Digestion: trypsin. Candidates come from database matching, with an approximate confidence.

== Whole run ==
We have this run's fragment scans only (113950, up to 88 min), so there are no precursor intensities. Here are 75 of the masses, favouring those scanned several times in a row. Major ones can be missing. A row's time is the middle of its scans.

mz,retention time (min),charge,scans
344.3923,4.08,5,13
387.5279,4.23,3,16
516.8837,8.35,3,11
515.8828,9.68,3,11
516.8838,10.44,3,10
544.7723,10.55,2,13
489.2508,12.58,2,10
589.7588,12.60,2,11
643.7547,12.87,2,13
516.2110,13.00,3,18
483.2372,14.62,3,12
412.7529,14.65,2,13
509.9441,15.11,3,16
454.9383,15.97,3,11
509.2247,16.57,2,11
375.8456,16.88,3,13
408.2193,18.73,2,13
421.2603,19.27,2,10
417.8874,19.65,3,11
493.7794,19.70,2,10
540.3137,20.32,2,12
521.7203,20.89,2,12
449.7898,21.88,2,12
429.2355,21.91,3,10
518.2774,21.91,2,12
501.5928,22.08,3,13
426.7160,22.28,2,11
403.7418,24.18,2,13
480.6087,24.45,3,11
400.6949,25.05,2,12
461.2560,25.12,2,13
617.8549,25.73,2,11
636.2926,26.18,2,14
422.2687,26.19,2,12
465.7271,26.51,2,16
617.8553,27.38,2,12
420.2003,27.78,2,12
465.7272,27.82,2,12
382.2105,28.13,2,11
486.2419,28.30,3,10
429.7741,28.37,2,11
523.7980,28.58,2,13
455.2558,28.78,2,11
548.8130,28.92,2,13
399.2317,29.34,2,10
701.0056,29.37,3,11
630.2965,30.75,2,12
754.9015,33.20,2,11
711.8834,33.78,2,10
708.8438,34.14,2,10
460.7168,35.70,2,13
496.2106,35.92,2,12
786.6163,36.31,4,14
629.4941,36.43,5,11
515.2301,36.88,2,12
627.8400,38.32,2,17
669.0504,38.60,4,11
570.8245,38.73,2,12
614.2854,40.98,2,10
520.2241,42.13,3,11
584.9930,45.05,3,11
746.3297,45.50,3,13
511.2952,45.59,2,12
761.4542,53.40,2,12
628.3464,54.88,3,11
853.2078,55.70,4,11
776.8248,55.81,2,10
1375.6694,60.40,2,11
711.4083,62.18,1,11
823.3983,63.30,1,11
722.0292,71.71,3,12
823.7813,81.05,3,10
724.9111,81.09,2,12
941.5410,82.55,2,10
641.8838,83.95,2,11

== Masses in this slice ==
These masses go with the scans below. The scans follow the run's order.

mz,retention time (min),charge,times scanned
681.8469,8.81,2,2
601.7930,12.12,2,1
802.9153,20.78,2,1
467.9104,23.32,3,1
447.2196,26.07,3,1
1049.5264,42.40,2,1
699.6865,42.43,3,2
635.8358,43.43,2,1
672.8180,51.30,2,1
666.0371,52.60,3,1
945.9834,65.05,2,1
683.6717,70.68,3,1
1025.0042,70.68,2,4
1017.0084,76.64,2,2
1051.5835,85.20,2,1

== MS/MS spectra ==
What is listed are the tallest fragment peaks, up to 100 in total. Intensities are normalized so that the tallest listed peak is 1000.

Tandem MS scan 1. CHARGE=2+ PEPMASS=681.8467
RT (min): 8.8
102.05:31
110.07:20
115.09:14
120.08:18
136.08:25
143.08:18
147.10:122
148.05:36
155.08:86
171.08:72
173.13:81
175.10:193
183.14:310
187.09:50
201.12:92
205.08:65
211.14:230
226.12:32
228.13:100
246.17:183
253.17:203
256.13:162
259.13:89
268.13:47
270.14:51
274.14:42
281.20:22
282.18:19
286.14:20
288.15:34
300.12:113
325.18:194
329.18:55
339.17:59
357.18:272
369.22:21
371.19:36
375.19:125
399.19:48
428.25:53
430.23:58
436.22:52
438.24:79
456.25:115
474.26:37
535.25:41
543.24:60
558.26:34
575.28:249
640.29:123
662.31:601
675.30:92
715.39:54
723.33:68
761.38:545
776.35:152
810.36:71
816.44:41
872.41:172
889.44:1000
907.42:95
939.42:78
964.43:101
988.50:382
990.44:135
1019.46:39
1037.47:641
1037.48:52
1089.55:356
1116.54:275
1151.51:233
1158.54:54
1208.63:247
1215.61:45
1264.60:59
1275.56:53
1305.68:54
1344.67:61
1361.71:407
Peaks accounted for: 889.44 y8, 662.31 y6, 761.38 y7, 988.50 y9, 1089.55 y10, 357.18 b4-H2O, 575.28 y5, 872.41 y8-NH3, 256.13 b3-H2O, 375.19 b4, 456.25 b5-H2O, 329.18 internal TVQ, 428.25 internal VTVQ, 436.22 y8-H2O(2+), 270.14 internal SVT-H2O, 268.13 internal SPT-H2O, 274.14 b3, 474.26 b5, 288.15 internal SVT, 286.14 internal SPT
Possible sequences:
1. SSVTVQVSPTSDR	firm
Probable second peptide in the scan: RPSNFITANDVK, charge 2, m/z 681.36; its peaks: 715.39 b6, 816.44 b7, 1116.54 b10, 1215.61 b11

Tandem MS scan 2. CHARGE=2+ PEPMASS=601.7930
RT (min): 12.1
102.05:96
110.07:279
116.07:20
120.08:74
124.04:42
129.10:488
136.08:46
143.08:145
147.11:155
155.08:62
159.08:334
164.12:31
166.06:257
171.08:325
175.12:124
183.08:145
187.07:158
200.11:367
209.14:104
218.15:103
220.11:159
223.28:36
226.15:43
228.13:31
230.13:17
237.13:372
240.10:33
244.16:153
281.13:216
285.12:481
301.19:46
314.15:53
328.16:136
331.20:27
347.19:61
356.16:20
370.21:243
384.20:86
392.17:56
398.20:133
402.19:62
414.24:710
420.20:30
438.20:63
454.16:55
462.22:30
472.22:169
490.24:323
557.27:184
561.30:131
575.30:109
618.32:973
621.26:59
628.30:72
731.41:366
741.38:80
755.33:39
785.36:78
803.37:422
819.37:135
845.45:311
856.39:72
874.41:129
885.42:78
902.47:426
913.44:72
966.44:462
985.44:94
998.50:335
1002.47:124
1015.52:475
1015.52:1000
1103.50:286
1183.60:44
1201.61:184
Peaks accounted for: 129.10 y1-H2O, 966.44 y8, 237.13 b2, 1103.50 y9, 110.07 imm H, 147.11 y1, 819.37 y7, 575.30 y5, 209.14 a2, 218.15 y2, 384.20 b3, 120.08 imm F, 856.39 b7, 347.19 y3, 462.22 y4
Possible sequences:
1. VHFEDLDEAK	good

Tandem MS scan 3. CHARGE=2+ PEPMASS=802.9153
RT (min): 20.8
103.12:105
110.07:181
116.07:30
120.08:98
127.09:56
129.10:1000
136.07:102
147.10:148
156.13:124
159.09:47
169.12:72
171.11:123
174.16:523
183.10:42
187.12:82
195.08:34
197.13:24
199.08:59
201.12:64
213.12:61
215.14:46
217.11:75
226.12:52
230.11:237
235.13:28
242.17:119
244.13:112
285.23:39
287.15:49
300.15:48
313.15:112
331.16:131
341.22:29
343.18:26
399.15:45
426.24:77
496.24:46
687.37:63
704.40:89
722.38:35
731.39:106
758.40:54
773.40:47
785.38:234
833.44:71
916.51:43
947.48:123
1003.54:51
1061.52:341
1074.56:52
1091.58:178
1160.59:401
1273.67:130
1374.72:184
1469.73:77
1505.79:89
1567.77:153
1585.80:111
Peaks accounted for: 1160.59 y10, 1061.52 y9, 230.11 b2, 1374.72 y12, 331.16 b3, 1273.67 y11, 947.48 y8, 313.15 b3-H2O, 704.40 y6, 426.24 b4-H2O, 833.44 y7, 687.37 y6-NH3
Possible sequences:
1. TQTIVNNESSEIIR via the M+1 peak	firm

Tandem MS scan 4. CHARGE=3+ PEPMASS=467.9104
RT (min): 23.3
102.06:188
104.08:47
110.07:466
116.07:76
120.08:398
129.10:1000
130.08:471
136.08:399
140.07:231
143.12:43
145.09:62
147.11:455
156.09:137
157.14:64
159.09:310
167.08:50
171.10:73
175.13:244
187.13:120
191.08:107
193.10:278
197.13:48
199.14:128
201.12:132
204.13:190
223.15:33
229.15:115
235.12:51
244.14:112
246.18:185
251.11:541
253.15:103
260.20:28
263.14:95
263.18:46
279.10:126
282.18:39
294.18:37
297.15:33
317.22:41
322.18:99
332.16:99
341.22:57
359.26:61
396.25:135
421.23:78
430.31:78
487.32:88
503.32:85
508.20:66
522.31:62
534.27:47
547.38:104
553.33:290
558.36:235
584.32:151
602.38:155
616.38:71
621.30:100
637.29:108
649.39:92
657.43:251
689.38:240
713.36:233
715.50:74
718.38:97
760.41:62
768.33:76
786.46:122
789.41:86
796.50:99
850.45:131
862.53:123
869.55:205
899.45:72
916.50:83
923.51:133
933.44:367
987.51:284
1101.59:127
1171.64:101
Peaks accounted for: 110.07 imm H, 159.09 imm W, 987.51 y8, 102.06 a1, 246.18 y2, 923.51 y8-CH4SO, 850.45 y7, 1171.64 y10, 621.30 b6-H2O, 430.31 y4, 768.33 b7-H2O, 616.38 y5, 359.26 y3, 534.27 b5-H2O
Possible sequences:
1. ETALHSM[Oxidation]WAIVK	firm

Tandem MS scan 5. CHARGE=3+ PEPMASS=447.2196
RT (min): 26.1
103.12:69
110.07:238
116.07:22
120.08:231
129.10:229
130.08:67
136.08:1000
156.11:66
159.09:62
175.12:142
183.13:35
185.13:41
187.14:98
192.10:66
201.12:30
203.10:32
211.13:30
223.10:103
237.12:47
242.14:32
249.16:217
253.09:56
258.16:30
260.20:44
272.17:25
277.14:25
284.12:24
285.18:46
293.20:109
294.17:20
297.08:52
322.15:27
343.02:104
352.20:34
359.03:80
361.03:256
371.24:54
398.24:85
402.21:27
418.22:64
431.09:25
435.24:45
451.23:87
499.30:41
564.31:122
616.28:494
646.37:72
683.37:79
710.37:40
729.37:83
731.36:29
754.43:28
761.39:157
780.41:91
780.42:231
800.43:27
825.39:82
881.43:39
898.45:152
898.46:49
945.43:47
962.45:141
Peaks accounted for: 136.08 imm Y, 110.07 imm H, 120.08 imm F, 761.39 y6-CH4SO, 898.45 y7-CH4SO, 175.12 y1, 962.45 y7, 825.39 y6, 646.37 y5-CH4SO, 418.22 y3-NH3, 371.24 y3-CH4SO, 237.12 a2, 945.43 y7-NH3, 435.24 y3, 499.30 y4-CH4SO, 710.37 y5, 352.20 internal TLH, 258.16 y2-CH4SO, 322.15 y2
Possible sequences:
1. YTLHDFQIM[Oxidation]R	firm

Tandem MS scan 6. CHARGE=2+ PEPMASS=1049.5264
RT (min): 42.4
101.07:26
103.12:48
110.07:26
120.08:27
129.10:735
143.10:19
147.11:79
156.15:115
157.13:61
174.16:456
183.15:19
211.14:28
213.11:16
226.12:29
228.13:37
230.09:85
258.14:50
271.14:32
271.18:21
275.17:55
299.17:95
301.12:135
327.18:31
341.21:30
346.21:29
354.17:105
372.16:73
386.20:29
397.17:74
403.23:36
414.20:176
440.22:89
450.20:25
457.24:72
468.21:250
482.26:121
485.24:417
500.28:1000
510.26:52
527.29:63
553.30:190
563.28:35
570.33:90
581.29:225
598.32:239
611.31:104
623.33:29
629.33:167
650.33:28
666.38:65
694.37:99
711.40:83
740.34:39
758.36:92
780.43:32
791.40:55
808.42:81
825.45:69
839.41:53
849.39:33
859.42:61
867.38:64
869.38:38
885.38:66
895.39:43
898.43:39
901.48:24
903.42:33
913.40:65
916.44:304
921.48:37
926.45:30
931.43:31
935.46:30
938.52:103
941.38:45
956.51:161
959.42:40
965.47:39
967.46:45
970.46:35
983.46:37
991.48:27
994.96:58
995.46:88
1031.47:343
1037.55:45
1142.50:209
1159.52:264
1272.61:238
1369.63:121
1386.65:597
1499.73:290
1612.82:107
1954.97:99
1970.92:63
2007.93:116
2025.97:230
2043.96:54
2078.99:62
Peaks accounted for: 500.28 y5, 129.10 y1-H2O, 1386.65 y13, 485.24 b5, 1031.47 y10, 916.44 y9, 1499.73 y14, 1159.52 y11, 468.21 b5-NH3, 598.32 b6, 1272.61 y12, 581.29 b6-NH3, 1142.50 y11-NH3, 414.20 b4, 629.33 y6, 1369.63 y13-NH3, 1612.82 y15, 611.31 y6-H2O, 694.37 b7-NH3, 758.36 y7, 570.33 a6, 711.40 b7, 808.42 b8-NH3, 397.17 b4-NH3, 457.24 a5, 825.45 b8, 859.42 y8, 157.13 a2, 275.17 y2, 898.43 y9-H2O, 228.13 internal IN, 403.23 y4, 226.12 internal PGA, 386.20 y4-NH3, 346.21 y3, 101.07 imm Q
Possible sequences:
1. ALDNALINLQDGTEEPGAQK via the M+1 peak	firm

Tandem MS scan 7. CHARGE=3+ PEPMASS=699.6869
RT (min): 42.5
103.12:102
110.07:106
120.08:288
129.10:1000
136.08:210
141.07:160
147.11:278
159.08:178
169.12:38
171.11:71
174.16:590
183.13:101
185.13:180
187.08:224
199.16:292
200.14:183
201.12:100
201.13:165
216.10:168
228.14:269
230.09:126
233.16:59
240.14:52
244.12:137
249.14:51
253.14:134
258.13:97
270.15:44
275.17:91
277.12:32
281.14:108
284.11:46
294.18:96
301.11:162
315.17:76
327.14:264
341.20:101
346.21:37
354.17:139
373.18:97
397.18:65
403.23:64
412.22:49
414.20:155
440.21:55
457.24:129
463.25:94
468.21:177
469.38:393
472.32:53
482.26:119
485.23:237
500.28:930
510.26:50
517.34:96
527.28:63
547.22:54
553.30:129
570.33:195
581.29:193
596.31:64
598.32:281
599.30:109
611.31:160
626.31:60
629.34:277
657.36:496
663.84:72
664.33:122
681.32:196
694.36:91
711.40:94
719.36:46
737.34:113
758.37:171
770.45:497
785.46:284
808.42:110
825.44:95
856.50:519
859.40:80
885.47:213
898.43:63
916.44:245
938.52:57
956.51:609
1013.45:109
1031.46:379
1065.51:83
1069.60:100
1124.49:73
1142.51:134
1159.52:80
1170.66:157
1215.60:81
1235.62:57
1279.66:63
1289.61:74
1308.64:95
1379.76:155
Peaks accounted for: 129.10 y1-H2O, 500.28 y5, 1031.46 y10, 598.32 b6, 916.44 y9, 485.23 b5, 570.33 a6, 581.29 b6-NH3, 185.13 b2, 468.21 b5-NH3, 758.37 y7, 301.11 internal DNA, 611.31 y6-H2O, 414.20 b4, 354.17 internal PGAQ, 1142.51 y11-NH3, 808.42 b8-NH3, 1013.45 y10-H2O, 825.44 b8, 711.40 b7, 275.17 y2, 1159.52 y11, 859.40 y8, 315.17 y6(2+), 397.18 b4-NH3, 403.23 y4, 898.43 y9-H2O, 938.52 b9, 346.21 y3
Possible sequences:
1. ALDNALINLQDGTEEPGAQK	firm

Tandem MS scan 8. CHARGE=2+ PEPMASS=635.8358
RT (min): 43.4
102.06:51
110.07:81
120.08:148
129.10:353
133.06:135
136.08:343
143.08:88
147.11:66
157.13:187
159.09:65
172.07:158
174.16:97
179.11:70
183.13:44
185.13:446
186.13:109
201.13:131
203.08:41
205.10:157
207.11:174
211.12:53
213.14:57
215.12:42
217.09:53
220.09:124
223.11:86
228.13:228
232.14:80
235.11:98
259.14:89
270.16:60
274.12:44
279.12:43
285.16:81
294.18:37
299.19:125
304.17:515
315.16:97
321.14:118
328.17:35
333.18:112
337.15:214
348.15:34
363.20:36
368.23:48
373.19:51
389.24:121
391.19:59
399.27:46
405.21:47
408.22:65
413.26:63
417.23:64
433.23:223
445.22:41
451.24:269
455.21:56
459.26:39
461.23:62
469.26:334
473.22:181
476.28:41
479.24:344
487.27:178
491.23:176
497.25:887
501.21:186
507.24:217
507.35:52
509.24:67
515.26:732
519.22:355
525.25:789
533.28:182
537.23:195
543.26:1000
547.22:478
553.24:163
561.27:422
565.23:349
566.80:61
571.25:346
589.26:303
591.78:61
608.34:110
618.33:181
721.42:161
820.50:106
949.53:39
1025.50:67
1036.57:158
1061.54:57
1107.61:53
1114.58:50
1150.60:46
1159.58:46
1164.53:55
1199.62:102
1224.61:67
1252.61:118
Peaks accounted for: 129.10 y1-H2O, 136.08 imm Y, 207.11 a2, 721.42 y6, 1036.57 y9, 120.08 imm F, 608.34 y5, 820.50 y7, 235.11 b2, 147.11 y1, 408.22 y3, 391.19 y3-NH3, 1107.61 y10, 217.09 b2-H2O, 102.06 imm E, 949.53 y8, 294.18 y2
Possible sequences:
1. YASEVLSINFK	good

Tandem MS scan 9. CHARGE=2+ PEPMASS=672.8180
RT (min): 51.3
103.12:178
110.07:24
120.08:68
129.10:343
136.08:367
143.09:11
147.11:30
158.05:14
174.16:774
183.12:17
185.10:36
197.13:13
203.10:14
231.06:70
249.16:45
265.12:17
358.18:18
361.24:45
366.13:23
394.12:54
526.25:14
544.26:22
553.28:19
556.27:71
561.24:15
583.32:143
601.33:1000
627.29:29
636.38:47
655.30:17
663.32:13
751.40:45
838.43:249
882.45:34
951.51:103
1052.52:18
Peaks accounted for: 136.08 imm Y, 129.10 y1-H2O, 838.43 y7, 951.51 y8, 231.06 b2, 120.08 imm F, 394.12 b3, 636.38 y5, 361.24 y3, 751.40 y6, 147.11 y1, 366.13 a3
Possible sequences:
1. DDYLSDFQTLK	firm

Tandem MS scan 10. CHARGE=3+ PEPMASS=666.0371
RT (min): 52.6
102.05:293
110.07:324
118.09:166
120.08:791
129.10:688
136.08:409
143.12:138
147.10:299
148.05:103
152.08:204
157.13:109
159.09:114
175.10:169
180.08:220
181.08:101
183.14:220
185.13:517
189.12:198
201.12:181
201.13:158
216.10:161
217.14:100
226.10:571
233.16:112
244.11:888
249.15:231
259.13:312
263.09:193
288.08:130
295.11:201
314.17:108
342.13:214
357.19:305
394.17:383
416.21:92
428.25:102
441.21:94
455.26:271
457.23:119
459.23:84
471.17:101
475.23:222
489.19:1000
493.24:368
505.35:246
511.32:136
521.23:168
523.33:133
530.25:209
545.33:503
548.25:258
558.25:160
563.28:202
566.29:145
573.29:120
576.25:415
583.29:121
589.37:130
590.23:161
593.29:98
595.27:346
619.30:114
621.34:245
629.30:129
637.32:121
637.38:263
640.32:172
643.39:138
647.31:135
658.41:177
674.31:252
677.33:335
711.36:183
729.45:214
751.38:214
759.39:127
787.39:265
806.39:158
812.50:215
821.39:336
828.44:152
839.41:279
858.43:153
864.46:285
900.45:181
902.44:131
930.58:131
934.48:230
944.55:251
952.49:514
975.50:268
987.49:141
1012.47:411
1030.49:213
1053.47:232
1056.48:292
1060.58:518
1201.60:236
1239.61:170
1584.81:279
Peaks accounted for: 952.49 b8, 545.33 y5, 821.39 b7-H2O, 839.41 b7, 944.55 y9, 934.48 b8-H2O, 729.45 y7, 658.41 y6, 566.29 b5, 159.09 imm W
Possible sequences:
1. KPQPDWSIVSQALPTLSK via the M+1 peak	good

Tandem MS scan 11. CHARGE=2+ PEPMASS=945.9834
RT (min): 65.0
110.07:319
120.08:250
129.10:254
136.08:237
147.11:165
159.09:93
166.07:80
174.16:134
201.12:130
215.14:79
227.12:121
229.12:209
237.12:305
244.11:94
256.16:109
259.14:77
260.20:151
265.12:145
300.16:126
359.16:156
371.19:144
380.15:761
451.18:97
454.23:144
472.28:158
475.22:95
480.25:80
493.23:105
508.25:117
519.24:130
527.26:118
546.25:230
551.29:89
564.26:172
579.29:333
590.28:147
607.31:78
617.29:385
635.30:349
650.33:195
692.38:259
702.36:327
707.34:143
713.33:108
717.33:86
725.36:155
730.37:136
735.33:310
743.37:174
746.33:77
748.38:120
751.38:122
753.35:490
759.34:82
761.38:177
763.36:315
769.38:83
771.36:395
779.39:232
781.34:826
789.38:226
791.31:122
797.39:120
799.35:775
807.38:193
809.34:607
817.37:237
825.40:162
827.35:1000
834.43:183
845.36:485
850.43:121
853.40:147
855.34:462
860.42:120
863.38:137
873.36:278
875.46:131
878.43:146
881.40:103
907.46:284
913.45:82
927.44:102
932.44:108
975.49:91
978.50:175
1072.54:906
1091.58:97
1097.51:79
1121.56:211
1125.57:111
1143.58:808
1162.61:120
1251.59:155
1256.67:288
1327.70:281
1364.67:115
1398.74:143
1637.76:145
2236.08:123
Peaks accounted for: 1072.54 y11, 1143.58 y12, 380.15 b3, 617.29 b6-H2O, 635.30 b6, 579.29 internal PTTAHA, 702.36 y7, 110.07 imm H, 237.12 y2, 1256.67 y13, 1327.70 y14, 120.08 imm F, 136.08 imm Y, 546.25 b5-H2O, 564.26 b5, 265.12 b2, 371.19 internal DLAA, 1398.74 y15, 730.37 b7-H2O, 300.16 internal DLA, 748.38 b7, 508.25 internal PTTAH, 1125.57 y12-H2O, 256.16 internal LAA, 493.23 b4, 475.22 b4-H2O, 975.49 y10, 607.31 a6
Possible sequences:
1. TYDLAAIAPTTAHALSGAF	firm

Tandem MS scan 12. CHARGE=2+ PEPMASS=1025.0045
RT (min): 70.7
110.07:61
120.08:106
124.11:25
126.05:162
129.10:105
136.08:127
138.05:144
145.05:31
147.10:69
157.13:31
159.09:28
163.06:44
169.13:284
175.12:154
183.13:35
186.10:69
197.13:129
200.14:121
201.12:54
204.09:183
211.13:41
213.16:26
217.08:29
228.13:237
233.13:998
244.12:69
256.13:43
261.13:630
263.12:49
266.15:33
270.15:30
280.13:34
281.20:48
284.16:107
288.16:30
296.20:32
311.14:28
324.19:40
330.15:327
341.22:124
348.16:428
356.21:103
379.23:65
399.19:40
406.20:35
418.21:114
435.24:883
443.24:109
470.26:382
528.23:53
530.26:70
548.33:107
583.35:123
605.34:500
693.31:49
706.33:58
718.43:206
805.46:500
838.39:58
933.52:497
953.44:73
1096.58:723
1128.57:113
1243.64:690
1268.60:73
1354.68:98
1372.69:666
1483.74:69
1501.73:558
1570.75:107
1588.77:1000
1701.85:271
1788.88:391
Peaks accounted for: 1588.77 y13, 233.13 a2, 435.24 y3, 1096.58 y9, 1243.64 y10, 1372.69 y11, 261.13 b2, 1501.73 y12, 805.46 y7, 605.34 y5, 933.52 y8, 348.16 b3, 1788.88 y15, 330.15 b3-H2O, 1701.85 y14, 718.43 y6, 175.12 y1, 197.13 b2-CH4SO, 136.08 imm Y, 418.21 y3-NH3, 443.24 b4-H2O, 1570.75 y13-H2O, 284.16 b3-CH4SO, 120.08 imm F, 1354.68 y11-H2O, 530.26 b5-H2O, 288.16 internal SLS, 270.15 internal SLS-H2O, 311.14 internal FY
Possible sequences:
1. M[Oxidation]ISLSEEFYQSLGLPYR	firm

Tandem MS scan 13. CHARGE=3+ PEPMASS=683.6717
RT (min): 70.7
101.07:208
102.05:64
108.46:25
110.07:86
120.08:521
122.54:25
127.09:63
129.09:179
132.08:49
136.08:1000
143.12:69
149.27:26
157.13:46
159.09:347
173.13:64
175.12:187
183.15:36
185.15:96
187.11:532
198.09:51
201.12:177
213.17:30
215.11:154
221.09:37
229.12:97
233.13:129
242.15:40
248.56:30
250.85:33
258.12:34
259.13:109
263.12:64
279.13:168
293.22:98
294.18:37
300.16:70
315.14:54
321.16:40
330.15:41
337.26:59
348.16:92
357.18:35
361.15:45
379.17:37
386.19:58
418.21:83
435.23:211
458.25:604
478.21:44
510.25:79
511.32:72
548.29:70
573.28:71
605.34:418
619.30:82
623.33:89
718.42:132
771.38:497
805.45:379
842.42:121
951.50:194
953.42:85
The same neutral mass as scan 12, at another charge and at about the same time. Recurring here: scan 12's b3, y1, y3, y5, y6 and y7.
Peaks accounted for: 136.08 imm Y, 458.25 y8-H2O(2+), 120.08 imm F, 605.34 y5, 805.45 y7, 435.23 y3, 101.07 imm Q, 951.50 y16(2+), 175.12 y1, 201.12 internal IS, 718.42 y6, 233.13 a2, 842.42 y14-H2O(2+), 348.16 b3, 953.42 b8, 418.21 y3-NH3, 173.13 internal IS-CO, 330.15 b3-H2O, 321.16 y2-NH3
Possible sequences:
1. M[Oxidation]ISLSEEFYQSLGLPYR	firm

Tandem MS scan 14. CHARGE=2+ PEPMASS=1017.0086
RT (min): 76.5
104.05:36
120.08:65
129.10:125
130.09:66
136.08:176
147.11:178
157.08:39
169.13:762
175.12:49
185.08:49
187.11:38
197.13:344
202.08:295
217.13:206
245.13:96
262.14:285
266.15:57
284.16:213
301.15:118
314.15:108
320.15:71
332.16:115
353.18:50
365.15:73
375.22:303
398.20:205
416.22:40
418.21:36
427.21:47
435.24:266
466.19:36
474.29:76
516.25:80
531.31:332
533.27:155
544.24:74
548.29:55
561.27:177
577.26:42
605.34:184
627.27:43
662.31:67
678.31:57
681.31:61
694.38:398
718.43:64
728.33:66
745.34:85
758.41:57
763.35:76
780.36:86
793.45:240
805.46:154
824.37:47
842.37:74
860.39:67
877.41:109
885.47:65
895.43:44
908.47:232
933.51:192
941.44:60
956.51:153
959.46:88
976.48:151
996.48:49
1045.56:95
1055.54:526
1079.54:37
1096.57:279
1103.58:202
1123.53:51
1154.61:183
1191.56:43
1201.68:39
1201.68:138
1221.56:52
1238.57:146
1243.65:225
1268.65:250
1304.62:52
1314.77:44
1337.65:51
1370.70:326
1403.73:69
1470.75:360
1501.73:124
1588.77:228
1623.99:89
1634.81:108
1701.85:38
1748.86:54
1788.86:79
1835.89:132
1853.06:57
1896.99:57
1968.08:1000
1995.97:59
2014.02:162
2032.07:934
Relative to scan 13, the neutral mass is about 15.99 Da lighter. Shared peaks include scan 13's y1, y3, y5, y6 and y7. Shifted by that mass: that scan's b3 to 332.16.
Peaks accounted for: 1096.57 y9, 435.24 y3, 1588.77 y13, 1243.65 y10, 933.51 y8, 605.34 y5, 136.08 imm Y, 805.46 y7, 1501.73 y12, 332.16 b3, 314.15 b3-H2O, 245.13 b2, 1788.86 y15, 120.08 imm F, 718.43 y6, 175.12 y1, 1701.85 y14, 1079.54 y9-NH3, 104.05 imm M, 418.21 y3-NH3
Possible sequences:
1. MISLSEEFYQSLGLPYR	firm

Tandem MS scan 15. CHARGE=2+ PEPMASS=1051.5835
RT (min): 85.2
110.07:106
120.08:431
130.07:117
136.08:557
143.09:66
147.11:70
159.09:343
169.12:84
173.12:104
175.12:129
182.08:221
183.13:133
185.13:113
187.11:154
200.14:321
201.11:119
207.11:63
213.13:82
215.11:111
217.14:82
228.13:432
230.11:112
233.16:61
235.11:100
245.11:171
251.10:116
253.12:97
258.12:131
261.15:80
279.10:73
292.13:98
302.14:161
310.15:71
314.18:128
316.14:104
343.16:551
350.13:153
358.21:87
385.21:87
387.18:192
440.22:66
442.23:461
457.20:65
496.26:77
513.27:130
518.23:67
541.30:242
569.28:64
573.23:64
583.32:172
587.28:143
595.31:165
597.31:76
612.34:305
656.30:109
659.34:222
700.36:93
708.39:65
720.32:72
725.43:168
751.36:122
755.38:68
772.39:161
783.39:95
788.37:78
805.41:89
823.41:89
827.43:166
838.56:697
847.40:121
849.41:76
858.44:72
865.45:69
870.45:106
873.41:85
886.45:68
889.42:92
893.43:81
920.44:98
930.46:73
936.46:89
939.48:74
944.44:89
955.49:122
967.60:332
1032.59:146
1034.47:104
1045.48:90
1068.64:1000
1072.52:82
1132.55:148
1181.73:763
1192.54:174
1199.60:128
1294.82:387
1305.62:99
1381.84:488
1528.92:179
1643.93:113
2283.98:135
Peaks accounted for: 1068.64 y10, 1181.73 y11, 838.56 y8, 1381.84 y13, 120.08 imm F, 1294.82 y12, 159.09 imm W, 967.60 y9, 1528.92 y14, 350.13 internal DFS, 258.12 b2, 175.12 y1, 1643.93 y15, 573.23 b5
Possible sequences:
1. WAEADFSLLTEPAAVILVR via the M+1 peak	good

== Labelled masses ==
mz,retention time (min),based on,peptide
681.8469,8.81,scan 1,SSVTVQVSPTSDR
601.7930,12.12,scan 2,VHFEDLDEAK
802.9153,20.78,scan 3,TQTIVNNESSEIIR via the M+1 peak
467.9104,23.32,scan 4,ETALHSM[Oxidation]WAIVK
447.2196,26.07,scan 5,YTLHDFQIM[Oxidation]R
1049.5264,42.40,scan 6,ALDNALINLQDGTEEPGAQK via the M+1 peak
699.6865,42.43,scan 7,ALDNALINLQDGTEEPGAQK
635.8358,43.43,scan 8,YASEVLSINFK
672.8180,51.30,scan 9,DDYLSDFQTLK
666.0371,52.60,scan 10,KPQPDWSIVSQALPTLSK via the M+1 peak
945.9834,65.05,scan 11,TYDLAAIAPTTAHALSGAF
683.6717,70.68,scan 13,M[Oxidation]ISLSEEFYQSLGLPYR
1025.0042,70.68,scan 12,M[Oxidation]ISLSEEFYQSLGLPYR
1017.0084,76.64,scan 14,MISLSEEFYQSLGLPYR
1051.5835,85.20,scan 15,WAEADFSLLTEPAAVILVR via the M+1 peak